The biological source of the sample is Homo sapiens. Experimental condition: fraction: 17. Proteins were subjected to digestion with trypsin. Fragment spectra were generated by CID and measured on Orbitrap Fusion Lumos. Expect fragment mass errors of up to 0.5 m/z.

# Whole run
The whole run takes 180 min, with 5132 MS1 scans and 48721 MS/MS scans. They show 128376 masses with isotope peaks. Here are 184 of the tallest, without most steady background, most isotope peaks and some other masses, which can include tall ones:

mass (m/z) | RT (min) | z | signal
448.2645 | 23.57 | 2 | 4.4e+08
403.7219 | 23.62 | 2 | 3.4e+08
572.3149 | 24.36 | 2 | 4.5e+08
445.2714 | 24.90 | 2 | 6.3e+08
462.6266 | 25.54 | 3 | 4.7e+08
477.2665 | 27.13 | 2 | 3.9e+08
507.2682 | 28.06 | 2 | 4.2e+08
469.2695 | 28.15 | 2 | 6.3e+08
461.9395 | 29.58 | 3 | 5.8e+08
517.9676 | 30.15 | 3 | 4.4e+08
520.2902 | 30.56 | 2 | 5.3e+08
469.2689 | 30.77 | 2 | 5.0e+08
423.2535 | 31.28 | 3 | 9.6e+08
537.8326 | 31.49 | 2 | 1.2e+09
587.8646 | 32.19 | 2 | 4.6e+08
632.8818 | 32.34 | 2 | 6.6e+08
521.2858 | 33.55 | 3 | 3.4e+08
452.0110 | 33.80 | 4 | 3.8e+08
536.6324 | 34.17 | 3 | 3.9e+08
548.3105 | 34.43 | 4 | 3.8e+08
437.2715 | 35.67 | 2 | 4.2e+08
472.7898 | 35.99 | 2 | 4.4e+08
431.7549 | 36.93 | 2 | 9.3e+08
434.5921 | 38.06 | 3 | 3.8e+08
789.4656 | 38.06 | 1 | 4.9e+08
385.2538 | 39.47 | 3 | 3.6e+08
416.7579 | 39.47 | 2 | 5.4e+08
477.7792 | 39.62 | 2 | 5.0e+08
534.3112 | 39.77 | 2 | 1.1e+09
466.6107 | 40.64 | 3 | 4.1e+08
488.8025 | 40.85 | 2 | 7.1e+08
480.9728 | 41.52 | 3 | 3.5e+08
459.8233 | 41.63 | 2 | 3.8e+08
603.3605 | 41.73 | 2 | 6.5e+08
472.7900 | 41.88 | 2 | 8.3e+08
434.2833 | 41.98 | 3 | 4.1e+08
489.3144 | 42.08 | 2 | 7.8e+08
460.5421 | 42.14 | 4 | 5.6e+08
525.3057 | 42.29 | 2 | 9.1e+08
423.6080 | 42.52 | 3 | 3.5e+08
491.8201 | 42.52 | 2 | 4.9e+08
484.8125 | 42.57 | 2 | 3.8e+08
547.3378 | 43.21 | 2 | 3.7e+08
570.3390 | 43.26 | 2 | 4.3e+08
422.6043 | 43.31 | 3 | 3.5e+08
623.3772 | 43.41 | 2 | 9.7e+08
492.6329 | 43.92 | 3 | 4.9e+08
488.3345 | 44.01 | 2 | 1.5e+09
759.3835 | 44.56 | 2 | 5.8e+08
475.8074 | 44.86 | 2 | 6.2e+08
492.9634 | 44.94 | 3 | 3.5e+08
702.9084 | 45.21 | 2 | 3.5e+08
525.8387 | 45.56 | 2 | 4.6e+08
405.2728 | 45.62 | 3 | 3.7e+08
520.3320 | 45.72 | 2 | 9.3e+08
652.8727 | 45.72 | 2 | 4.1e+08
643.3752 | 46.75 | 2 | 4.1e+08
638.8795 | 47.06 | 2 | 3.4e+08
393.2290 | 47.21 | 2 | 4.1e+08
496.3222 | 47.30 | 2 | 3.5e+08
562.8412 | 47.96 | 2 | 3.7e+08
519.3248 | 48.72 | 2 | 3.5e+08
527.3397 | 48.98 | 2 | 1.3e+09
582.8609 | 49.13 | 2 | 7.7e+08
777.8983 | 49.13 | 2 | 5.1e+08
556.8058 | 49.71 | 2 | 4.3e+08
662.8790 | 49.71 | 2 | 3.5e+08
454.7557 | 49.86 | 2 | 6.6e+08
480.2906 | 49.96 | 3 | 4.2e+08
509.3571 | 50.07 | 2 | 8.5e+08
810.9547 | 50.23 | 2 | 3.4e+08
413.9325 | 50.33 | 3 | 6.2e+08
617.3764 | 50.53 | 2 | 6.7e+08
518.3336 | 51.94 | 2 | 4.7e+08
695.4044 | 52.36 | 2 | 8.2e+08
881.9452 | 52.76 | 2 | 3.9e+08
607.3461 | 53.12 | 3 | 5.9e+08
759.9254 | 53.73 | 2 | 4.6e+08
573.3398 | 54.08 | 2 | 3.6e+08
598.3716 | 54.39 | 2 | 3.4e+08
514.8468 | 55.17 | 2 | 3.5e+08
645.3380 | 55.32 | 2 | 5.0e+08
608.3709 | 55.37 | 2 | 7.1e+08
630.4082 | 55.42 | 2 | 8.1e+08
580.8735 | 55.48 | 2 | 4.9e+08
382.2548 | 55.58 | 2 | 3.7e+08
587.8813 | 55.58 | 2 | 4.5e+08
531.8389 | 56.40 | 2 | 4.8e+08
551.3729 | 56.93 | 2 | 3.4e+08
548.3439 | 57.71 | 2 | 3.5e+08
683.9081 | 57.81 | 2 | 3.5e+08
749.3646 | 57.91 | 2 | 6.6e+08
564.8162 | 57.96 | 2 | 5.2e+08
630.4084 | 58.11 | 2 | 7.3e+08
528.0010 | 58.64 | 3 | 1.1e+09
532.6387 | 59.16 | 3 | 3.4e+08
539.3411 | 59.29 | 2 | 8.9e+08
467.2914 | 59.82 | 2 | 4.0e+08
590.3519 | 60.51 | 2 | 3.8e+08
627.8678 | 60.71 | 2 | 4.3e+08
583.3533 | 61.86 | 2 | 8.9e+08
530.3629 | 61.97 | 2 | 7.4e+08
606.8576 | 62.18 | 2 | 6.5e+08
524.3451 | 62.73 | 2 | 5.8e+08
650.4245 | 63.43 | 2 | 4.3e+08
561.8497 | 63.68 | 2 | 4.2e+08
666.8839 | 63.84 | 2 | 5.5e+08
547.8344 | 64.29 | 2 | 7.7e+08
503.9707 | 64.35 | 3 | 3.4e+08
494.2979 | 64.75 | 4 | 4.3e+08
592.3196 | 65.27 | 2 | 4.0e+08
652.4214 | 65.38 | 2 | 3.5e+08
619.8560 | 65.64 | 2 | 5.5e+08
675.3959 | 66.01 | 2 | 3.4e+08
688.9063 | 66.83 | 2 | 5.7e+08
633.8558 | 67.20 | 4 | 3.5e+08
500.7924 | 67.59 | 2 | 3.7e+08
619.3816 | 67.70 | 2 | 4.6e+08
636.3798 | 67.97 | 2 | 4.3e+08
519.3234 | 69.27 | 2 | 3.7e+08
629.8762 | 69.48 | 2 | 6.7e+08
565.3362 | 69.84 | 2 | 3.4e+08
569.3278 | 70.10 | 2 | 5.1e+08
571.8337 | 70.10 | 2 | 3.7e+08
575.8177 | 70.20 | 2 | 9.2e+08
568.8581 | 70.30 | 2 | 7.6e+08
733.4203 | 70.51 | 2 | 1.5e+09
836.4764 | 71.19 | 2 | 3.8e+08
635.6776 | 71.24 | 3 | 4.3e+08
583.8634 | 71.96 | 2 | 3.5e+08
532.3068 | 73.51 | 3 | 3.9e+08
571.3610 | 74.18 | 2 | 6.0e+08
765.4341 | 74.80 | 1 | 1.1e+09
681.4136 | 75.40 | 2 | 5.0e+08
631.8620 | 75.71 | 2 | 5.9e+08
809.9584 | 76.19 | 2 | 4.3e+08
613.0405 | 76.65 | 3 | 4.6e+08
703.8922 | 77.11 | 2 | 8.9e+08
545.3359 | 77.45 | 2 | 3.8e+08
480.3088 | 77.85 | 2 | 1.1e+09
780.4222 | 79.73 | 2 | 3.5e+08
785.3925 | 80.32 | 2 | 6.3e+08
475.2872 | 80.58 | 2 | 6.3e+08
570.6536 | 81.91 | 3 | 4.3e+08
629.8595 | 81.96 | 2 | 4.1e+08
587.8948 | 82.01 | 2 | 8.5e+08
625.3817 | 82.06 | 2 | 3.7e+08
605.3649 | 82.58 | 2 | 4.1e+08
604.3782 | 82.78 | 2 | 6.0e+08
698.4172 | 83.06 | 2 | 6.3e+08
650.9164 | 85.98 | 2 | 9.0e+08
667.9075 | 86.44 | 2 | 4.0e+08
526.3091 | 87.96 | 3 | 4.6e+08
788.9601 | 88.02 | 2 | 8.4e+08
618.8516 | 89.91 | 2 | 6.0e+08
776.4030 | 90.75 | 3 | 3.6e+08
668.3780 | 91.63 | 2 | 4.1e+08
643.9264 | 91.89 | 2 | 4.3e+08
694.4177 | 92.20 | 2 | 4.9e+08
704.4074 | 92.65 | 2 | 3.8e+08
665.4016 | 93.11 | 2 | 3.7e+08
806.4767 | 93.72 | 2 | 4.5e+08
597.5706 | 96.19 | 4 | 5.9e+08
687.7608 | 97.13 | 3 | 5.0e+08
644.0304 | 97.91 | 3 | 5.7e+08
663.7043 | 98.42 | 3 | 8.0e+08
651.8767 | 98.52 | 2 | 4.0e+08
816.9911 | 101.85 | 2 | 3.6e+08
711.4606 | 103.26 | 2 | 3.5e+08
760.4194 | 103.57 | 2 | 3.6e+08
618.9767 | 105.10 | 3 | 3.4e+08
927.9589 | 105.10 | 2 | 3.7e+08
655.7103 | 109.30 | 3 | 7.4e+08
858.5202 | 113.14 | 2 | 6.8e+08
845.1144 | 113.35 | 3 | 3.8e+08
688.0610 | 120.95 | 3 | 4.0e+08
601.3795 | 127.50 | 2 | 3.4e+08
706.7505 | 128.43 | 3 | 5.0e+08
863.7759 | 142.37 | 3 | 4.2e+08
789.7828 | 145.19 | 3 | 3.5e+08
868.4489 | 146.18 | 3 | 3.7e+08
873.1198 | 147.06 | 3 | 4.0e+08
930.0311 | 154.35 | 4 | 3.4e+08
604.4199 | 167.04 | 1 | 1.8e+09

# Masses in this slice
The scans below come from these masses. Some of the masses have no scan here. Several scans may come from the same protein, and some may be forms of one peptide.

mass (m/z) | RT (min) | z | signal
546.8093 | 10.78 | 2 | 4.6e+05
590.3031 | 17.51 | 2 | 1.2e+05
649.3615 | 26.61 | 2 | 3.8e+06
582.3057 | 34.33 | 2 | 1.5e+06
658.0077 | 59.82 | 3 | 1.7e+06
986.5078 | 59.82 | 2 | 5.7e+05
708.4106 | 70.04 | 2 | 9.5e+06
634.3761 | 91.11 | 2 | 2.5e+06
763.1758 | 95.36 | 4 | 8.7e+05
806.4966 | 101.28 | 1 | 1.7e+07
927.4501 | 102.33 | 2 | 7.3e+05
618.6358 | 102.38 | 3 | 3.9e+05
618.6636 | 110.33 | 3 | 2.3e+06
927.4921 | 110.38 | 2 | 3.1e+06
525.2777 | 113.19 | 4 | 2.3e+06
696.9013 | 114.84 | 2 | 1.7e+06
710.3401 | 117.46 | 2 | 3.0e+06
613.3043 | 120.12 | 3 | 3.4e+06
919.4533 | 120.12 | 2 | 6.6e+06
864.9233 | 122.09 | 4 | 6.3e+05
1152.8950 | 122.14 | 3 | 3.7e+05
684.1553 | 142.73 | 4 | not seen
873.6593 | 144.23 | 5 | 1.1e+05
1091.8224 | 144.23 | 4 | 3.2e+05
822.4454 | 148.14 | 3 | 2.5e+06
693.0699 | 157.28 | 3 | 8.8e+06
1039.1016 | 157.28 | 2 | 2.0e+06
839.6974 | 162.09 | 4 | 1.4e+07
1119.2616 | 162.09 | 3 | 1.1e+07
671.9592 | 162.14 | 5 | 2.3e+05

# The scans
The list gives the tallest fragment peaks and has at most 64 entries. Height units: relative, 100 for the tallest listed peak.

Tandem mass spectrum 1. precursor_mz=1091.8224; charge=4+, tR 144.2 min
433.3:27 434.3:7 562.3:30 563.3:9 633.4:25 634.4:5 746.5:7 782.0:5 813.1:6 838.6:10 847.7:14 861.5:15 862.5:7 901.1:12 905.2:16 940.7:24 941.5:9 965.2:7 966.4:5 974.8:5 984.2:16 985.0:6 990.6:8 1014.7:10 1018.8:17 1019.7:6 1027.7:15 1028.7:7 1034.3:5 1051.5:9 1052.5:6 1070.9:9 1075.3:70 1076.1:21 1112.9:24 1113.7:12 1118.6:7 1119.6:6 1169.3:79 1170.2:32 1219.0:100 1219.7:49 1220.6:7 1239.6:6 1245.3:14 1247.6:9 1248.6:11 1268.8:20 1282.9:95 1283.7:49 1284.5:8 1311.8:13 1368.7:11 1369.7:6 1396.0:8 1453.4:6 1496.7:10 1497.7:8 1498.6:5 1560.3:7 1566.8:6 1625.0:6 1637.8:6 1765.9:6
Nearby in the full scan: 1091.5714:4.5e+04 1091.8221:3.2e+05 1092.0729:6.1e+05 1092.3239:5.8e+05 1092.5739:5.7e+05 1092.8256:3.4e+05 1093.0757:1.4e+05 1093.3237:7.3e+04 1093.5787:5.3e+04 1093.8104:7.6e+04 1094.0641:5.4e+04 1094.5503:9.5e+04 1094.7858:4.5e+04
Candidates:
1. (+229.16)-IDDLDHLPETTTIDASSIGIVQPELTLEQEDLAEGK(+229.16) 99%
Identified fragments: b21^2 1219.0 | b22^2 1282.9 | b20^2 1169.3 | b18-H2O^2 1075.3 | y3 562.3 | y2 433.3 | y4 633.4 | b19^2 1112.9 | b15^2 940.7 | b14^2 905.2 | b16^2 984.2 | b17^2 1027.7 | y6 861.5 | b13^2 847.7 | y14^2 901.1 | b13-H2O^2 838.6 | y16^2 1014.7 | y9 1247.6 | b7 1051.5 | y3 isotope 563.3 | y7 990.6 | b24^2 1396.0 | y15^2 965.2 | y5 746.5 | y8 1118.6 | y2 isotope 434.3 | y6 isotope 862.5 | y8 isotope 1119.6 | b7 isotope 1052.5 | y4 isotope 634.4

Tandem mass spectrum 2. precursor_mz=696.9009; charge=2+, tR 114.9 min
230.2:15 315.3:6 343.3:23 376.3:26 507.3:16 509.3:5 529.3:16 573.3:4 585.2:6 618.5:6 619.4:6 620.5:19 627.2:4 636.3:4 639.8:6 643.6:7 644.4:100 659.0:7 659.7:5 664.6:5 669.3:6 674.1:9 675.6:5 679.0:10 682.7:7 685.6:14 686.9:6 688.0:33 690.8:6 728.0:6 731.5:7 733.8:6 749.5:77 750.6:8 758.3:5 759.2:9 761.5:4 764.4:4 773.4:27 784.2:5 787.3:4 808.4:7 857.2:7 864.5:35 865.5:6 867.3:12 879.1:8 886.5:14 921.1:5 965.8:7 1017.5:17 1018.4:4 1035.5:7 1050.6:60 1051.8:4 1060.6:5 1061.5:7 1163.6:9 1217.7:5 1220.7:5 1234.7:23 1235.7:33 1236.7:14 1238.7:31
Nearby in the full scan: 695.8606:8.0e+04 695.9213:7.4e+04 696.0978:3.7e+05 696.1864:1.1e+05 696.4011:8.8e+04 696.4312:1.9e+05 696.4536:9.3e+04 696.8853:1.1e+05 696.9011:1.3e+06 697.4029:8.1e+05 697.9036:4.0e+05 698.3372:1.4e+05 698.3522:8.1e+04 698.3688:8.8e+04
Candidates:
1. (+229.16)-LWDELMK(+229.16) 99%
Identified fragments: b3 644.4 | y4 749.5 | y6 1050.6 | y5 864.5 | prec-H2O^2 688.0 | b4 773.4 | y1 376.3 | b1 343.3 | y3 620.5 | b6 1017.5 | y2 507.3 | b2 529.3 | b5 886.5 | y4 isotope 750.6 | y4-H2O 731.5 | y5 isotope 865.5 | a1 315.3 | b6 isotope 1018.4

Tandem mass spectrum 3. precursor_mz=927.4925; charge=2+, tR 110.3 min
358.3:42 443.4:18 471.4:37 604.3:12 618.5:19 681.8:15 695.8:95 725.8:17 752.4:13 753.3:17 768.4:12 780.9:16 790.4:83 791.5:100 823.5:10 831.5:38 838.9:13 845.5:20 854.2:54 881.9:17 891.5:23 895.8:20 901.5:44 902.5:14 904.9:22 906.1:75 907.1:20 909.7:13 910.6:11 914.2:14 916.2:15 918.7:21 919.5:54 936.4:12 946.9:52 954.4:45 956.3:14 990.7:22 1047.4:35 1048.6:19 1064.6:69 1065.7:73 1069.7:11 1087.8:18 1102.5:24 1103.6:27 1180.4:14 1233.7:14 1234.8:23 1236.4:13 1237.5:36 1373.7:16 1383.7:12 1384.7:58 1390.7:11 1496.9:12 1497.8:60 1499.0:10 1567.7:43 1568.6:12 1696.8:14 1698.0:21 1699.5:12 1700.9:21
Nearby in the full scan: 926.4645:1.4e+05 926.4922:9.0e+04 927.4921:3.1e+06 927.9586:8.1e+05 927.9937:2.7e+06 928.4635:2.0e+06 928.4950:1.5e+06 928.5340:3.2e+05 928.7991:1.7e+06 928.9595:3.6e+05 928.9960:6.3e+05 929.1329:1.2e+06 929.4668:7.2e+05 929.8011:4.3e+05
Candidates:
1. (+229.16)-QIFGDQALMRPTTF 99%
Identified fragments: b5 790.4 | y9 1064.6 | b6-NH3 901.5 | b1 358.3 | b2 471.4 | prec-H2O^2 918.7 | b3 618.5 | a2 443.4 | b9 1233.7 | b6-NH3 isotope 902.5 | y6 752.4 | y12 1383.7 | y5-NH3 604.3 | y13 1496.9 | y8 936.4

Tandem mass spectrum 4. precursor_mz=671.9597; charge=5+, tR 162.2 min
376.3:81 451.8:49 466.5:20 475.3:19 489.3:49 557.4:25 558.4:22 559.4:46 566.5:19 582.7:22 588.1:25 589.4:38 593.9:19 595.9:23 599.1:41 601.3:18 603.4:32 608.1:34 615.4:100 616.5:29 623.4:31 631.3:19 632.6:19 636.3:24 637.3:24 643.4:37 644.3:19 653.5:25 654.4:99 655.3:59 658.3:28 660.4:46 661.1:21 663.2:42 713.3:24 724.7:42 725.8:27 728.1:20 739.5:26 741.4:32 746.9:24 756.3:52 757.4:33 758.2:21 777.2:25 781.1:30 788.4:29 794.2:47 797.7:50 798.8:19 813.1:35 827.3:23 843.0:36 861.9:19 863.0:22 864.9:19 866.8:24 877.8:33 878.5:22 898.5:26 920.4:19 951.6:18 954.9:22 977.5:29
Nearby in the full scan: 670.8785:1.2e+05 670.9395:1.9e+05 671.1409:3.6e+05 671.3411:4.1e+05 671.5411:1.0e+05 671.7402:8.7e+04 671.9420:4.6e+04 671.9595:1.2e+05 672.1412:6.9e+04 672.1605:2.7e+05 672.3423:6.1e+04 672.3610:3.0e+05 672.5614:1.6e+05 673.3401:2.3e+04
Candidates:
1. (+229.16)-LVDISYGGEN(+0.98)GFNQAIELSTEVLSNVK(+229.16) 60%
2. (+229.16)-LVDISYGGENGFN(+0.98)QAIELSTEVLSNVK(+229.16) 25%
Identified fragments for the leading candidate: y1 376.3 | y3 589.4 | y12^2 781.1 | b7 977.5 | b15^2 898.5 | b5-H2O 739.5 | b3 557.4 | b14^2 863.0 | b16^2 954.9 | b6 920.4 | y2 475.3

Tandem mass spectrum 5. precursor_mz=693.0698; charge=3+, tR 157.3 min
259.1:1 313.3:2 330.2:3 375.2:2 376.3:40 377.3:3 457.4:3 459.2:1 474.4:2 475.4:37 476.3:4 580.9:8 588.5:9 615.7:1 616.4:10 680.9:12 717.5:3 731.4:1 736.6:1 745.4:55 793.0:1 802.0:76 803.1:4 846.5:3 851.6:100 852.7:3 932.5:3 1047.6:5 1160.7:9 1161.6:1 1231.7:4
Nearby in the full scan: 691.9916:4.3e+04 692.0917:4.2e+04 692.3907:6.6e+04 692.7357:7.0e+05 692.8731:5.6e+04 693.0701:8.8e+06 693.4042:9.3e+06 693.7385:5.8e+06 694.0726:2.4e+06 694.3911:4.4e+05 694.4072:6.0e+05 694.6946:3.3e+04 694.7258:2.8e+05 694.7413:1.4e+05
Candidates:
1. (+229.16)-LSGLNAFDIAEELVK(+229.16) 99%
Identified fragments: b14^2 851.6 | b13^2 802.0 | b12^2 745.4 | y1 376.3 | y2 475.4 | b11^2 680.9 | b10^2 616.4 | y3 588.5 | b9 1160.7 | b9^2 580.9 | b8 1047.6 | b10 1231.7 | y2 isotope 476.3 | y5 846.5 | y4 717.5 | y1 isotope 377.3 | y2-H2O 457.4 | b7 932.5 | b9 isotope 1161.6

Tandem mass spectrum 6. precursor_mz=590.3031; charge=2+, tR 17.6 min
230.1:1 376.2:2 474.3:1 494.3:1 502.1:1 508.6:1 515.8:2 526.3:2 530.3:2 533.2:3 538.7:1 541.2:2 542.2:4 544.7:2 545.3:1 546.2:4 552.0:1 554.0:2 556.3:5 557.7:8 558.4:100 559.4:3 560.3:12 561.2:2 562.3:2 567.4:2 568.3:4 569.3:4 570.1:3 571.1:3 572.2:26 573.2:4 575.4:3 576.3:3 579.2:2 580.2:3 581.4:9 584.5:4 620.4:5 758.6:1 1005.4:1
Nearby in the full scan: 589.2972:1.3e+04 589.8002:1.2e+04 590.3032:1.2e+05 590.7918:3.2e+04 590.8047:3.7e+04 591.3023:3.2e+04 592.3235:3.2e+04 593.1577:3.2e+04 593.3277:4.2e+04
Candidates:
1. (+229.16)-QM(+15.99)DLNTGR 90%
Identified fragments: y5 560.3 | prec-H2O^2 581.4 | b3 620.4 | y5-H2O 542.2 | y5 isotope 561.2

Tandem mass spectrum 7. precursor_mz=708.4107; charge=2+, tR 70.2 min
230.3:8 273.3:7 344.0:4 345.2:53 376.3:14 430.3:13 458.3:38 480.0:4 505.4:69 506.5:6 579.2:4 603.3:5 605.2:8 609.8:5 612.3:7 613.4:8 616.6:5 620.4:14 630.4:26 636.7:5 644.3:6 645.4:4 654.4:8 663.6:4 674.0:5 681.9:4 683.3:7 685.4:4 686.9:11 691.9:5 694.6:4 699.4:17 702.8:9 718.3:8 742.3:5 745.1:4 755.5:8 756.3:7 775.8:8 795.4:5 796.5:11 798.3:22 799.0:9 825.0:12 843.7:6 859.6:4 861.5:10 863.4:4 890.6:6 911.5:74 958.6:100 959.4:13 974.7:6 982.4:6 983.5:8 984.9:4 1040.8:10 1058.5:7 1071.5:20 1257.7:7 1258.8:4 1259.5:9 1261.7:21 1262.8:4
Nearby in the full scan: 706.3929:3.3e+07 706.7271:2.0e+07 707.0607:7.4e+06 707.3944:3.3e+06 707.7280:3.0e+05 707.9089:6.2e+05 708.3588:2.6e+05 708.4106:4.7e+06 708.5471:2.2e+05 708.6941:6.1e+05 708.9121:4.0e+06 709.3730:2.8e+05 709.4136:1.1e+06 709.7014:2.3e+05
Candidates:
1. (+229.16)-DLPGALDEK(+229.16) 99%
Identified fragments: y7 958.6 | b7 911.5 | y2 505.4 | b1 345.2 | b2 458.3 | y8 1071.5 | prec-H2O^2 699.4 | y1 376.3 | y3 620.4 | a2 430.3 | y7 isotope 959.4 | b6 796.5 | y6 861.5 | b5 683.3 | b4 612.3 | y2 isotope 506.5 | y3-NH3 603.3 | y7^2 480.0

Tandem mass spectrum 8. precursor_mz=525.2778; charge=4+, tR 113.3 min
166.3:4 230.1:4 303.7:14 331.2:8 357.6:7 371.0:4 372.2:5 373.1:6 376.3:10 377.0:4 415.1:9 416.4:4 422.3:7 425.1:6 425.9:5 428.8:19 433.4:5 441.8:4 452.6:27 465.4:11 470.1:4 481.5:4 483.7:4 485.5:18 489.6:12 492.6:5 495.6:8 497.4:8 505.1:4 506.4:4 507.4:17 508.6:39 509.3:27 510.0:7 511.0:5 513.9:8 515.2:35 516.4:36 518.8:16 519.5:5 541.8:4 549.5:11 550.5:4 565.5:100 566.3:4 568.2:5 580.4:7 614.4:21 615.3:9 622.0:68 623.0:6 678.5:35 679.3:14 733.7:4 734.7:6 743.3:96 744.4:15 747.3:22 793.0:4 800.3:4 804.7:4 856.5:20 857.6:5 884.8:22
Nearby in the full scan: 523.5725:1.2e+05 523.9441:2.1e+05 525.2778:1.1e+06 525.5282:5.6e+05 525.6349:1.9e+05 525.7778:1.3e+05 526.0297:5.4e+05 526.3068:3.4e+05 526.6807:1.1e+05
Candidates:
1. (+229.16)-ADVVELLLSHADC(+57.02)DRR 99%
Identified fragments: y9^2 565.5 | b5 or y12^2 743.3 | y10^2 622.0 | y8^2 508.6 | b3 515.2 | y11^2 678.5 | y11^3 452.6 | b14^2 884.8 | b12^2 747.3 | b4 614.4 | b6 856.5 | b6^2 428.8 | b7^2 485.5 | y4^2 303.7 | y7^2 465.4 | y10^3 415.1 | b4 isotope 615.3 | y2 331.2 | b6 isotope 857.6 | b8^2 541.8

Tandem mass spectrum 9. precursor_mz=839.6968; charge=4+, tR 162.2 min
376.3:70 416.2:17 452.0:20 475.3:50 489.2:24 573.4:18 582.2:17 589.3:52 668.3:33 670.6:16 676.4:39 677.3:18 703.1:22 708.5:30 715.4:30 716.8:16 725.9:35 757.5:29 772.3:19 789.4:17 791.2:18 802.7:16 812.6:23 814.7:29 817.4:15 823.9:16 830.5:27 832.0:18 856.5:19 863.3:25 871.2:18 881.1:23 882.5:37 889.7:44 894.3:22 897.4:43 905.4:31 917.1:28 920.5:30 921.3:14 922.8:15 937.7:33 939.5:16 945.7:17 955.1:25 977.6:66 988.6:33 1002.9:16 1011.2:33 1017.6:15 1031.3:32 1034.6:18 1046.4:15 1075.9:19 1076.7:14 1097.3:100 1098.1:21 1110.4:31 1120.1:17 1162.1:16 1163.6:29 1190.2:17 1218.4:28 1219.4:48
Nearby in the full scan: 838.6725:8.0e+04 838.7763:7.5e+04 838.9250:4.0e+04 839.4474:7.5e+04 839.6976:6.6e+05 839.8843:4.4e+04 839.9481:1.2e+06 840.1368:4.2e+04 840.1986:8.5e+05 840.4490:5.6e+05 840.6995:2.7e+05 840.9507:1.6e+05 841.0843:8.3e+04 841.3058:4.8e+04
Candidates:
1. (+229.16)-LVDISYGGEN(+0.98)GFNQAIELSTEVLSNVK(+229.16) 85%
2. (+229.16)-LVDISYGGENGFN(+0.98)QAIELSTEVLSNVK(+229.16) 5%
The doubt is over which residue is modified.
Identified fragments for the leading candidate: y18^2 1097.3 | y1 376.3 | b7 977.6 | y3 589.3 | y2 475.3 | b15-H2O^2 889.7 | y4 676.4 | y15^2 937.7 | y16^2 1011.2 | b6 920.5 | b5 757.5 | b9 1163.6 | b16^2 955.1 | b18^2 1075.9 | y4 isotope 677.3 | b8 1034.6 | y20^2 1190.2 | y5 789.4 | b4 670.6 | y7 1017.6 | b6 isotope 921.3

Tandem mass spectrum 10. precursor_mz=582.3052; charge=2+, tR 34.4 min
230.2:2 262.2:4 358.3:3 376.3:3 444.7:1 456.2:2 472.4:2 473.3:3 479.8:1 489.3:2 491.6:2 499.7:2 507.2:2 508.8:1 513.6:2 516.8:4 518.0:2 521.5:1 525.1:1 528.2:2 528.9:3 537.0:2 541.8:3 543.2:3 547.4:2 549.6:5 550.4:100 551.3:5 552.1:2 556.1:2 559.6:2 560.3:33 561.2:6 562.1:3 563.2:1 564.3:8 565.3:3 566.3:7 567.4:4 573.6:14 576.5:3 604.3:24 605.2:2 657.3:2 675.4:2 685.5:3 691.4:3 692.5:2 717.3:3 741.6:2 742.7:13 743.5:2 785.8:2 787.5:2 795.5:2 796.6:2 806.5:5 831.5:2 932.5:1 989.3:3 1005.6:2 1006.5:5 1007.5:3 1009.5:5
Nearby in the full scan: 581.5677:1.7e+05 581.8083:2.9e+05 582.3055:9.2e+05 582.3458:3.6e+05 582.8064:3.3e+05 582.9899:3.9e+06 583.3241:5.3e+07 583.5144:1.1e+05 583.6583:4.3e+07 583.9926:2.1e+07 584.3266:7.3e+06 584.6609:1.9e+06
Candidates:
1. (+229.16)-QMDLNTGR 99%
Identified fragments: y5 560.3 | b3 604.3 | prec-H2O^2 573.6 | y5 isotope 561.2 | y7 806.5 | b7 989.3 | y5-NH3 543.2 | b4 717.3 | b1 358.3 | b3 isotope 605.2 | b2-NH3 472.4

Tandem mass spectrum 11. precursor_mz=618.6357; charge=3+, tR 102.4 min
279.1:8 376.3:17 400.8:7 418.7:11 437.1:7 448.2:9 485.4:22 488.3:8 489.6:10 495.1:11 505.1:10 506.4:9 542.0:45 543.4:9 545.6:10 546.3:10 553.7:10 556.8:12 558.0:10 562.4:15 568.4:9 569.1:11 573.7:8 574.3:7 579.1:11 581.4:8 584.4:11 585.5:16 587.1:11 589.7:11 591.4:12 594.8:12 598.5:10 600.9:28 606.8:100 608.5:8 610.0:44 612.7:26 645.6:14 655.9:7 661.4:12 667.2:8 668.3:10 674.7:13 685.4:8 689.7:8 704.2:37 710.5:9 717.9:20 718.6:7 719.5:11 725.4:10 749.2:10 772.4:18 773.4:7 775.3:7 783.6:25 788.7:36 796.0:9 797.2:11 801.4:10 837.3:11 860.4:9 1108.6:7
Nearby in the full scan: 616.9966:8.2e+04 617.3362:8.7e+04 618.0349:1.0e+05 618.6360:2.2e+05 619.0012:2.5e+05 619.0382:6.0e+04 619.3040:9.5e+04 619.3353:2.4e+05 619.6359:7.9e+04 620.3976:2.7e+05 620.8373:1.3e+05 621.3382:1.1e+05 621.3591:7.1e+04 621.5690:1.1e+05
Candidates:
1. (+229.16)-YLGGSM(+15.99)DLSTFDFR 90%
Identified fragments: b8^2 542.0 | prec-H2O^3 612.7 | b7^2 485.4 | y6 772.4 | b9^2 585.5 | y12^2 674.7 | y4 584.4 | y5-NH3 668.3 | b2 506.4 | b2-H2O 488.3 | y5 685.4 | y9^2 574.3 | y6 isotope 773.4 | y3 437.1

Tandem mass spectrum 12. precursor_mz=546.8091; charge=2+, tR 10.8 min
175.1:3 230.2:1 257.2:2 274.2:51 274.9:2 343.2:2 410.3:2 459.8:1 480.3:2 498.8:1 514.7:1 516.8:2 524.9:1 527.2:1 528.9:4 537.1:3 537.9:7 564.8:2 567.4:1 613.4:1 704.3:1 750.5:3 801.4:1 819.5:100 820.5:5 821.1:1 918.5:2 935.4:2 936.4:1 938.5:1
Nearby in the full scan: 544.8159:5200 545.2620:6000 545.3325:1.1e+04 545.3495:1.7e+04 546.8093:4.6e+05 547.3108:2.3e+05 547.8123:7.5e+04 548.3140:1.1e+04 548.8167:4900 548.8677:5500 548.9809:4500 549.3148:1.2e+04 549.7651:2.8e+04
Candidates:
1. (+229.16)-LHSHDVR 99%
Identified fragments: b5 819.5 | y2 274.2 | prec-H2O^2 537.9 | b5 isotope 820.5 | y6 750.5 | y1 175.1 | y2-NH3 257.2 | b6 918.5

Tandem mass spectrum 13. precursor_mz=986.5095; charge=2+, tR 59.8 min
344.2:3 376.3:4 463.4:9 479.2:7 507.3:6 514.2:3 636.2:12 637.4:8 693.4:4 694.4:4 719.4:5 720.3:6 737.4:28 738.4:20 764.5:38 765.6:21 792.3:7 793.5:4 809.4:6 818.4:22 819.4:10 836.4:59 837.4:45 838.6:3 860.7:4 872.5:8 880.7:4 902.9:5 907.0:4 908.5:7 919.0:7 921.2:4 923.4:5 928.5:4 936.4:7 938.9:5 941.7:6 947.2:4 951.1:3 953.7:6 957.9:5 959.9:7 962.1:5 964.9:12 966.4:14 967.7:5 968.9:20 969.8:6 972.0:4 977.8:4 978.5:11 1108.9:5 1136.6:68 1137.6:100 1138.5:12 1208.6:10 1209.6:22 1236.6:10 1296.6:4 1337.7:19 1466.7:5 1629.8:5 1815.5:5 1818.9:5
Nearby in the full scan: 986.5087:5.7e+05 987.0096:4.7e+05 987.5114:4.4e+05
Candidates:
1. (+229.16)-NYETVPC(+57.02)DSTISK(+229.16) 99%
Identified fragments: y8 1136.6 | b5 836.4 | y5 764.5 | b4 737.4 | b5-H2O 818.4 | y5 isotope 765.6 | b3 636.2 | b8 1208.6 | y2 463.4 | a2 479.2 | b2 507.3 | b4-NH3 720.3 | b4-H2O 719.4 | y1 376.3 | b1 344.2

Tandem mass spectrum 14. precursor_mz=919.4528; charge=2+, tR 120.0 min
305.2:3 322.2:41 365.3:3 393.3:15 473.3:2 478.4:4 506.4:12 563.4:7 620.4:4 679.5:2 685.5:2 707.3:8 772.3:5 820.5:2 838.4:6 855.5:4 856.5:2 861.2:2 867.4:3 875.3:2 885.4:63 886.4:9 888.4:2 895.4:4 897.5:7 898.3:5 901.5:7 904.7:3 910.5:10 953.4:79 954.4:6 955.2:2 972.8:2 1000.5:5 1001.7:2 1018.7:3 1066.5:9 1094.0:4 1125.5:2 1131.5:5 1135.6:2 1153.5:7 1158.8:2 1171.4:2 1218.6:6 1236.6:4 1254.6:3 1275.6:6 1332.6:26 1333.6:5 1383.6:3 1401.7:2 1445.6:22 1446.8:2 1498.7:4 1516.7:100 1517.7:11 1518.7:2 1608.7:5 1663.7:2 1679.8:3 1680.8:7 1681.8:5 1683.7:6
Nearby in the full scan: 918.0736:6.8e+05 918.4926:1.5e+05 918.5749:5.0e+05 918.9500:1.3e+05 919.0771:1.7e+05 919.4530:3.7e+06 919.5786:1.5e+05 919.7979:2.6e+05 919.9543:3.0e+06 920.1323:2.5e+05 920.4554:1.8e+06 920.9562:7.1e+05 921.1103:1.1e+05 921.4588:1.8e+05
Candidates:
1. (+229.16)-YLGGSMDLSTFDFR 99%
Identified fragments: b12 1516.7 | b7 953.4 | y7 885.4 | y2 322.2 | y12 1332.6 | y13 1445.6 | b1 393.3 | b2 506.4 | b12 isotope 1517.7 | prec-H2O^2 910.5 | b8 1066.5 | y7 isotope 886.4 | b5 707.3 | b9 1153.5 | b3 563.4 | b6 838.4 | b7 isotope 954.4 | y11 1275.6 | y10 1218.6 | y9 1131.5 | y12 isotope 1333.6 | y8 1000.5 | y6 772.3 | b4 620.4 | b12-H2O 1498.7 | b10-H2O 1236.6 | a2 478.4 | a1 365.3 | y7-H2O 867.4 | b11-H2O 1383.6 | y2-NH3 305.2 | b10 1254.6 | b13 1663.7 | b6-H2O 820.5 | a5 679.5 | b11 1401.7 | y13 isotope 1446.8 | b9-H2O 1135.6

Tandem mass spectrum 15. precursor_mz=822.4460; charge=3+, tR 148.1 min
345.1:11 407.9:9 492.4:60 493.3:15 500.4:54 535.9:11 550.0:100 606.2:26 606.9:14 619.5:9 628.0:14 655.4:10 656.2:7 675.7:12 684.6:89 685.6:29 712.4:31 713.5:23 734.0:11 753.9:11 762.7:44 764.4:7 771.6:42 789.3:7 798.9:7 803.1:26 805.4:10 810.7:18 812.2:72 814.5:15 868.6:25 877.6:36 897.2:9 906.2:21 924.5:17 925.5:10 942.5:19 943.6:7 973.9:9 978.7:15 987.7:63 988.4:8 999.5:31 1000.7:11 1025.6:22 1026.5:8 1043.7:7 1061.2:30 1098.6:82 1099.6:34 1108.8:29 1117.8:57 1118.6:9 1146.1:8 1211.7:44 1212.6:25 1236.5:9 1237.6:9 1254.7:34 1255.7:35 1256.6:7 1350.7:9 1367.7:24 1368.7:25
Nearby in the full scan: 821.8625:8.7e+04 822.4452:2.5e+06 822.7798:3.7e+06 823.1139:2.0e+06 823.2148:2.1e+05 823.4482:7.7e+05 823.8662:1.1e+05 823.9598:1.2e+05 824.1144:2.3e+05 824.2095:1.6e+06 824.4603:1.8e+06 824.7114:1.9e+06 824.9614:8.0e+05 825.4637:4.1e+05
Candidates:
1. (+229.16)-LGDAVEQGVINN(+0.98)TVLGYFIGR 65%
2. (+229.16)-LGDAVEQGVIN(+0.98)NTVLGYFIGR 30%
The doubt is over which residue is modified.
Identified fragments for the leading candidate: b9^2 550.0 | y12^2 684.6 | b9 1098.6 | b14-H2O^2 812.2 | b17^2 987.7 | y4 492.4 | b19^2 1117.8 | b8^2 500.4 | b10 1211.7 | y14^2 762.7 | b13^2 771.6 | b15^2 877.6 | b9 isotope 1099.6 | y11 1254.7 | y6 712.4 | b8 999.5 | b18^2 1061.2 | b19-H2O^2 1108.8 | b10^2 606.2 | b15-H2O^2 868.6 | y12 isotope 1368.7 | b10 isotope 1212.6 | y12 1367.7 | y9 1025.6 | b16^2 906.2 | b7 942.5 | y8 924.5 | y4 isotope 493.3 | b6 814.5 | b17-H2O^2 978.7 | y11^2 628.0 | y3 345.1 | b8 isotope 1000.7 | y13^2 734.0 | y5 655.4 | b16-H2O^2 897.2 | b6^2 407.9 | b20^2 1146.1 | y9 isotope 1026.5 | b7 isotope 943.6

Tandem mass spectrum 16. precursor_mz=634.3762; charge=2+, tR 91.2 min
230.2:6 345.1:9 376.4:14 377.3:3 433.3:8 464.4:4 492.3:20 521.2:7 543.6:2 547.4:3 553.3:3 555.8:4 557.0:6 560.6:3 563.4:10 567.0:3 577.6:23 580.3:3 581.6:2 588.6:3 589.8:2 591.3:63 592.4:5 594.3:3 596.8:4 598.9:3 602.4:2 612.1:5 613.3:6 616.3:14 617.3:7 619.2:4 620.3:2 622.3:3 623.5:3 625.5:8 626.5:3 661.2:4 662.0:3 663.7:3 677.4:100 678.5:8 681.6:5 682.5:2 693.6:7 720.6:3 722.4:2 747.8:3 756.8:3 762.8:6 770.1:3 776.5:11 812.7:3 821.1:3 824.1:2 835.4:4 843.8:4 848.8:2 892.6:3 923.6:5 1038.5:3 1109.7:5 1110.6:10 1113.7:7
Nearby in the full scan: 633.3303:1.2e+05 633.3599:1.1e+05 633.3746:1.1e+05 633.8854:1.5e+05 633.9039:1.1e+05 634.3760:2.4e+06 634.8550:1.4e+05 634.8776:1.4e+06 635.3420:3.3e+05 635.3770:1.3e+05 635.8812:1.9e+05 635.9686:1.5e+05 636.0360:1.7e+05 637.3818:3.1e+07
Candidates:
1. (+229.16)-DFVPFGK(+229.16) 99%
Identified fragments: y4 677.4 | b3 591.3 | b2 492.3 | y1 376.4 | y5 776.5 | a3 or y3-NH3 563.4 | b1 345.1 | y4 isotope 678.5 | y2 433.3 | b3 isotope 592.4 | y6 923.6 | b5 835.4 | y3 580.3 | b6 892.6 | y1 isotope 377.3

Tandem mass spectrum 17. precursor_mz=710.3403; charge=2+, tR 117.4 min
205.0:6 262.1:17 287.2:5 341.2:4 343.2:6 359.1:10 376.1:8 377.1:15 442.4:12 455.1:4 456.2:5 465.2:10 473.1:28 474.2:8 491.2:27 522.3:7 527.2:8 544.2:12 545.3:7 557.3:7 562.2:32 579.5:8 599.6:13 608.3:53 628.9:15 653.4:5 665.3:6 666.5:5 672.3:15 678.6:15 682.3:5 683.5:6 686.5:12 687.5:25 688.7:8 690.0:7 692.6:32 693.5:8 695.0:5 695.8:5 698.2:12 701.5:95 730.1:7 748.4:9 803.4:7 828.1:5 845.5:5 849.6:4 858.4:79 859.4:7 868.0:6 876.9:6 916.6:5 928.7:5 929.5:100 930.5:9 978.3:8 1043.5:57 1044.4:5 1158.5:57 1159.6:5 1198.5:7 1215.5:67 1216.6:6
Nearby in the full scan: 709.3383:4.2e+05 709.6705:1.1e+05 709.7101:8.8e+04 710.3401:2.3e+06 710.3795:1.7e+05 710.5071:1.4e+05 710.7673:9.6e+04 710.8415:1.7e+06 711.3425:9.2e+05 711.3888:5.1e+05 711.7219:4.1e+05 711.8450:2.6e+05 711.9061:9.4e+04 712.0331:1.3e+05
Candidates:
1. (+229.16)-IVDDWANDGW 99%
Identified fragments: b6 929.5 | prec-H2O^2 701.5 | b5 858.4 | b9 1215.5 | b7 1043.5 | b8 1158.5 | y5 562.2 | y4-H2O 473.1 | y4 491.2 | y2 262.1 | y3 377.1 | b4 672.3 | y5-H2O 544.2 | b2 442.4 | y3-H2O 359.1 | b6 isotope 930.5 | y6 748.4 | y8 978.3 | b5 isotope 859.4 | b9-NH3 1198.5 | b3 557.3 | b9 isotope 1216.6 | y1 205.0 | b1 343.2 | b8 isotope 1159.6 | b7 isotope 1044.4

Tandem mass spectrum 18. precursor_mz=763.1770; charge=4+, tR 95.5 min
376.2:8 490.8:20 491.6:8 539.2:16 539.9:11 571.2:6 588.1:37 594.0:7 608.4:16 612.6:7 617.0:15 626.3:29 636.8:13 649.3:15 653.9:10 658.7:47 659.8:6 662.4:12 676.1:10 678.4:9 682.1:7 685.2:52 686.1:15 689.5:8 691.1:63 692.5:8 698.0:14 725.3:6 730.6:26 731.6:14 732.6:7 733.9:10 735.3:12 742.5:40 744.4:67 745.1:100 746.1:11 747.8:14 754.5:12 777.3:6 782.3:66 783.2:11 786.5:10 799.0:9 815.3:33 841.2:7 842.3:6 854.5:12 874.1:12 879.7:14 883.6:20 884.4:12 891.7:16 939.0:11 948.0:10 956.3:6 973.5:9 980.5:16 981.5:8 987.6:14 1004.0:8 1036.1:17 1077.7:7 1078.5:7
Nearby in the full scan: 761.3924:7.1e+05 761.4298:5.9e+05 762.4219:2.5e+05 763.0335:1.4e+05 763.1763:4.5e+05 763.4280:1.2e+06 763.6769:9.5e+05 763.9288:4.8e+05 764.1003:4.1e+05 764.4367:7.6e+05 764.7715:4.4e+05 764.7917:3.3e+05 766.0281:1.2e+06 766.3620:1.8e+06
Candidates:
1. (+229.16)-GALHPGC(+57.02)FAPLHPPPPPPPPPAELK(+229.16) 99%
Identified fragments: b12^2 744.4 | y13^2 782.3 | b18^3 691.1 | y11^2 685.2 | b17^3 658.7 | y9^2 588.1 | y6 883.6 | y7 980.5 | b4 608.4 | y6 isotope 884.4 | b16^2 939.0 | y5 786.5 | y12^2 733.9 | b11^2 676.1 | y7 isotope 981.5 | y1 376.2 | y4 689.5 | y8 1077.7

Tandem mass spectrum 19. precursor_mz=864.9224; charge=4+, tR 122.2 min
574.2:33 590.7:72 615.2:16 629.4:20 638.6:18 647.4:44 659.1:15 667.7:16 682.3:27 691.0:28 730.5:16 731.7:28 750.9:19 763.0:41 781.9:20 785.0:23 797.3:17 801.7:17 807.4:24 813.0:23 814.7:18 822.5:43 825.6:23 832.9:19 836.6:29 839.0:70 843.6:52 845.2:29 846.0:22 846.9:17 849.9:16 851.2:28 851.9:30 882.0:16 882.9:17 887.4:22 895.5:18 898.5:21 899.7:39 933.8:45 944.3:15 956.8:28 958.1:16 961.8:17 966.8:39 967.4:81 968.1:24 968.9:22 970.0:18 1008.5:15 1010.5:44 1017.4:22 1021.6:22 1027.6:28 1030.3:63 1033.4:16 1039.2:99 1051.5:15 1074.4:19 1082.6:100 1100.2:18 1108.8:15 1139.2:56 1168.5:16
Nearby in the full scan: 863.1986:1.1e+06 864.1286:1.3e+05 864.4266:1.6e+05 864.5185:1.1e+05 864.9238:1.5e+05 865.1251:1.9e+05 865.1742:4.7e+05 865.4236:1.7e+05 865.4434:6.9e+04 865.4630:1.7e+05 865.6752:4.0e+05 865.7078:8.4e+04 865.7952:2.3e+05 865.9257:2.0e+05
Candidates:
1. (+229.16)-VASSSSGNNFLSGSPASPMGDILQTPQFQM(+15.99)R 85%
Identified fragments: y20^2 1082.6 | y19^2 1039.2 | y17^2 967.4 | y21^2 1139.2 | y18^2 1010.5 | y6 822.5 | b4 574.2 | y15^2 882.9 | y8 1051.5

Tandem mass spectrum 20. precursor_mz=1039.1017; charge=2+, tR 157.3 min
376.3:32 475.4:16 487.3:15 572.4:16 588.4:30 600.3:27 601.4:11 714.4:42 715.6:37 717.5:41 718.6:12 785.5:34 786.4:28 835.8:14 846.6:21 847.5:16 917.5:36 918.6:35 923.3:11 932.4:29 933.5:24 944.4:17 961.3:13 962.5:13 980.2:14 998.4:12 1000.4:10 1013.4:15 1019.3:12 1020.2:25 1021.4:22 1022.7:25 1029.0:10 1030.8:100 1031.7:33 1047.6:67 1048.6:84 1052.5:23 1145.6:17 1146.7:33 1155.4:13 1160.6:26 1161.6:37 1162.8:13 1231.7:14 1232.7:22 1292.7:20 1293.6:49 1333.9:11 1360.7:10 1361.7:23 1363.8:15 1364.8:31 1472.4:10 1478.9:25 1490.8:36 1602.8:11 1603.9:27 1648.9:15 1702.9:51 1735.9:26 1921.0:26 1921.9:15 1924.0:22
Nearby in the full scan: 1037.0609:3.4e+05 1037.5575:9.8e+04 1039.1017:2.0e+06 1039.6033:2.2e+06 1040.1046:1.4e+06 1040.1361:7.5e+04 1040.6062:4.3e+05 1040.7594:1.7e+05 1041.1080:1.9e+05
The same neutral mass as scan 5, in a different charge state and at about the same time. Shared peaks include scan 5's b8, b9, b10, y1, y2, y3, y4 and y5.
Candidates:
1. (+229.16)-LSGLNAFDIAEELVK(+229.16) 99%
Identified fragments: b8 1047.6 | b5 714.4 | y4 717.5 | y6 917.5 | b6 785.5 | y1 376.3 | y3 588.4 | b7 932.4 | b4 600.3 | b9 1160.6 | y5 846.6 | y9 1292.7 | y8 1145.6 | a4 572.4 | y2 475.4 | b3 487.3 | y10 1363.8 | b10 1231.7 | y4 isotope 718.6 | b13 1602.8 | b4 isotope 601.4 | b11 1360.7

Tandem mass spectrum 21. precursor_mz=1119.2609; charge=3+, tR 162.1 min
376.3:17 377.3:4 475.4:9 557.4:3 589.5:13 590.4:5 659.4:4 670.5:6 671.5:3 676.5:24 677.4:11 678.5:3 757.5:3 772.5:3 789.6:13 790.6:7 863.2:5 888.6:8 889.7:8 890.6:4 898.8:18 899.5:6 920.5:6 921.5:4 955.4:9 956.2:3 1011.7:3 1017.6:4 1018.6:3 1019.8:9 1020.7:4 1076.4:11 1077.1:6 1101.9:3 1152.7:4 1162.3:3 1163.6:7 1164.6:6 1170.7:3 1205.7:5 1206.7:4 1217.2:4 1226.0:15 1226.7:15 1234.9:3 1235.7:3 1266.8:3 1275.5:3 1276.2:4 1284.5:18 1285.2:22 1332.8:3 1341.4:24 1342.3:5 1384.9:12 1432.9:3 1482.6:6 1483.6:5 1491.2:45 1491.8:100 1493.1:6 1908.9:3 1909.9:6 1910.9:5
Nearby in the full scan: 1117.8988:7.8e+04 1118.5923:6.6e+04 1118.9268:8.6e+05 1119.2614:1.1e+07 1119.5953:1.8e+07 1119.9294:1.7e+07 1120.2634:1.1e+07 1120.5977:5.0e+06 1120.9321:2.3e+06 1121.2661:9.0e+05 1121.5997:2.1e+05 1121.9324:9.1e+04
The same neutral mass as scan 9, at another charge and at about the same time. The peaks in common include that scan's b16^2, b18^2, y1, y2, y3, y4, y5 and y7.
Candidates:
1. (+229.16)-LVDISYGGEN(+0.98)GFNQAIELSTEVLSNVK(+229.16) 75%
2. (+229.16)-LVDISYGGENGFN(+0.98)QAIELSTEVLSNVK(+229.16) 5%
The doubt is over which residue is modified.
Identified fragments for the leading candidate: b26^2 1491.2 | y4 676.5 | b22^2 1284.5 | b15^2 898.8 | y1 376.3 | b21-H2O^2 or b21-NH3^2 1226.0 | y5 789.6 | y3 589.5 | y4 isotope 677.4 | b18^2 1076.4 | b16^2 955.4 | y2 475.4 | b17^2 1019.8 | b15-H2O^2 889.7 | y6 888.6 | y5 isotope 790.6 | b9 1163.6 | b6 920.5 | b9 isotope 1164.6 | b4 670.5 | y3 isotope 590.4 | y9 1205.7 | y1 isotope 377.3 | y7 1017.6 | b6 isotope 921.5 | y9 isotope 1206.7 | y4-NH3 659.4 | y19-H2O^2 1152.7 | b5 757.5 | b16 1908.9 | y5-NH3 772.5 | b3 557.4 | y7 isotope 1018.6 | b4 isotope 671.5

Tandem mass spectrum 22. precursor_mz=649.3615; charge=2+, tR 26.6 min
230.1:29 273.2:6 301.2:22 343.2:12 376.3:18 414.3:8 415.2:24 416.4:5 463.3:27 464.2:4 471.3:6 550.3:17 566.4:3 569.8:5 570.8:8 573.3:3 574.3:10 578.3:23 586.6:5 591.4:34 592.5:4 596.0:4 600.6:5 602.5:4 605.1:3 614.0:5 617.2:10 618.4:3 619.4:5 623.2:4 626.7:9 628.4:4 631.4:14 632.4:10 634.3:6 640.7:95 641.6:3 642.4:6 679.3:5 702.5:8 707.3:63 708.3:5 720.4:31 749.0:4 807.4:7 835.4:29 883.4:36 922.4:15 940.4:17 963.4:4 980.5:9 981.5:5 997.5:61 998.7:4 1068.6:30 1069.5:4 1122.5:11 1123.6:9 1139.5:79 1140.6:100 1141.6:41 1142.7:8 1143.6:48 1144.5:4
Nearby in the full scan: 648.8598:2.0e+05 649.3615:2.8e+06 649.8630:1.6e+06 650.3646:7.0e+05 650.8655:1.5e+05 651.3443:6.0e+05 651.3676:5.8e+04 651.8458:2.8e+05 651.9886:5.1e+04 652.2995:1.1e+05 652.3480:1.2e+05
Candidates:
1. (+229.16)-ANYEQSK(+229.16) 99%
Identified fragments: prec-H2O^2 640.7 | b4 707.3 | y6 997.5 | y5 883.4 | y3 591.4 | y4 720.4 | b5 835.4 | y2 463.3 | b2 415.2 | b3 578.3 | b1 301.2 | y1 376.3 | a3 550.3 | b6 922.4 | y3-NH3 574.3 | y6-NH3 980.5 | y4-H2O 702.5 | a5 807.4 | a1 273.2 | a4 679.3 | b4 isotope 708.3 | y6-NH3 isotope 981.5 | y6 isotope 998.7 | y2 isotope 464.2 | y3 isotope 592.5 | y3-H2O 573.3

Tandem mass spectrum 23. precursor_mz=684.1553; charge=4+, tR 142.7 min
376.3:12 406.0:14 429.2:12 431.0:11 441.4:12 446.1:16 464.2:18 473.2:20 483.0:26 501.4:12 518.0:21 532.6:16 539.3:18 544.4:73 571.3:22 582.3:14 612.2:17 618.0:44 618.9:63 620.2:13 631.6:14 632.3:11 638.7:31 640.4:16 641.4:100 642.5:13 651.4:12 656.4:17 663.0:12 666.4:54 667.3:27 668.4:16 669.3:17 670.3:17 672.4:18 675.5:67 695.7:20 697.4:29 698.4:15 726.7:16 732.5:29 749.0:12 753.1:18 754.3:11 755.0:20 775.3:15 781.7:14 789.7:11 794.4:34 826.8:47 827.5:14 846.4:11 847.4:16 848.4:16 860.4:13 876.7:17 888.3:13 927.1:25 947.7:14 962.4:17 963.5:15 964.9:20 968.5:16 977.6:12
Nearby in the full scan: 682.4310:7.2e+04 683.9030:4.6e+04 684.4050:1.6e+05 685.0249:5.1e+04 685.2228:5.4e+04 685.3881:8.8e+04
Candidates:
1. (+229.16)-ASLPVIATVFDK(+229.16)LNHEYK(+229.16) selected as M+1 95%
Identified fragments: y9^2 826.8 | y11^3 618.0 | b5 697.4 | a3 473.2 | y2 539.3 | b11^2 672.4 | b5 isotope 698.4 | y1 376.3 | b3 501.4

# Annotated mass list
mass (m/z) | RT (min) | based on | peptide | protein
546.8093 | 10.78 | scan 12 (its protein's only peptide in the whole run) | (+229.16)-LHSHDVR | SDF2 (rests on one peptide)
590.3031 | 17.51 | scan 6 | (+229.16)-QM(+15.99)DLNTGR | BMS1
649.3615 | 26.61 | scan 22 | (+229.16)-ANYEQSK(+229.16) | PLEKHA6
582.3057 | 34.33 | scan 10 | (+229.16)-QMDLNTGR | BMS1
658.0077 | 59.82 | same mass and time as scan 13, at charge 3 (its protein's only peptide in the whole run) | (+229.16)-NYETVPC(+57.02)DSTISK(+229.16) | ADGRG6 (rests on one peptide)
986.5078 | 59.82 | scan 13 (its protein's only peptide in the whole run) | (+229.16)-NYETVPC(+57.02)DSTISK(+229.16) | ADGRG6 (rests on one peptide)
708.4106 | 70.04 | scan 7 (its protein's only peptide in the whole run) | (+229.16)-DLPGALDEK(+229.16) | ARL8A (rests on one peptide)
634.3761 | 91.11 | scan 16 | (+229.16)-DFVPFGK(+229.16) | SLC4A11
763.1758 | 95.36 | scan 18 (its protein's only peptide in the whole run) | (+229.16)-GALHPGC(+57.02)FAPLHPPPPPPPPPAELK(+229.16) | CEBPB (rests on one peptide)
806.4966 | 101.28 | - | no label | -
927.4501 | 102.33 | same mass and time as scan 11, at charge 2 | (+229.16)-YLGGSM(+15.99)DLSTFDFR | MBD3
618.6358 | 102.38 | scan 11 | (+229.16)-YLGGSM(+15.99)DLSTFDFR | MBD3
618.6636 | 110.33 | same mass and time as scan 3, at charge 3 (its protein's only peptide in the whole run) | (+229.16)-QIFGDQALMRPTTF | RMC1 (rests on one peptide)
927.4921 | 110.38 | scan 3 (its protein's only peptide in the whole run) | (+229.16)-QIFGDQALMRPTTF | RMC1 (rests on one peptide)
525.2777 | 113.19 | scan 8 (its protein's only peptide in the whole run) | (+229.16)-ADVVELLLSHADC(+57.02)DRR | FEM1B (rests on one peptide)
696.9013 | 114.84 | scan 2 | (+229.16)-LWDELMK(+229.16) | LRRC41
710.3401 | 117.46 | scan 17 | (+229.16)-IVDDWANDGW | CANX
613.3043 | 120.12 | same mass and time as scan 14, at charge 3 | (+229.16)-YLGGSMDLSTFDFR | MBD3
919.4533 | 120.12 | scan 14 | (+229.16)-YLGGSMDLSTFDFR | MBD3
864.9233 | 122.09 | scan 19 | (+229.16)-VASSSSGNNFLSGSPASPMGDILQTPQFQM(+15.99)R | NUMA1
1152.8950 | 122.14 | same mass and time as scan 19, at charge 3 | (+229.16)-VASSSSGNNFLSGSPASPMGDILQTPQFQM(+15.99)R | NUMA1
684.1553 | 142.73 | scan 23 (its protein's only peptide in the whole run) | (+229.16)-ASLPVIATVFDK(+229.16)LNHEYK(+229.16) selected as M+1 | RMC1 (rests on one peptide)
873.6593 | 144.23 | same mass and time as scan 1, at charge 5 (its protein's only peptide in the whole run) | (+229.16)-IDDLDHLPETTTIDASSIGIVQPELTLEQEDLAEGK(+229.16) | PRDM15 (rests on one peptide)
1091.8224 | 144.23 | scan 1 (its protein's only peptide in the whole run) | (+229.16)-IDDLDHLPETTTIDASSIGIVQPELTLEQEDLAEGK(+229.16) | PRDM15 (rests on one peptide)
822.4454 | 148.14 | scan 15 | (+229.16)-LGDAVEQGVINN(+0.98)TVLGYFIGR (site uncertain) | GARS1
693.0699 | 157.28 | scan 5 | (+229.16)-LSGLNAFDIAEELVK(+229.16) | MBD3
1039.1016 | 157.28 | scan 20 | (+229.16)-LSGLNAFDIAEELVK(+229.16) | MBD3
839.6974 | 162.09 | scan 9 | (+229.16)-LVDISYGGEN(+0.98)GFNQAIELSTEVLSNVK(+229.16) (site uncertain) | ETF1
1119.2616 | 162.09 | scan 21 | (+229.16)-LVDISYGGEN(+0.98)GFNQAIELSTEVLSNVK(+229.16) (uncertain) | ETF1, if the peptide is right
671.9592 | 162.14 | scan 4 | (+229.16)-LVDISYGGEN(+0.98)GFNQAIELSTEVLSNVK(+229.16) (uncertain) | ETF1

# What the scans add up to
- Scans 3 and 23: 2 peptides of Regulator of MON1-CCZ1 complex (RMC1, Q96DM3). These scans cover residues 404-421 and 644-657 of its 657 residues.
- Scans 5, 11, 14 and 20: 2 peptides of Methyl-CpG-binding domain protein 3 (MBD3, O95983). These scans cover residues 52-65 and 143-157 of its 291 residues.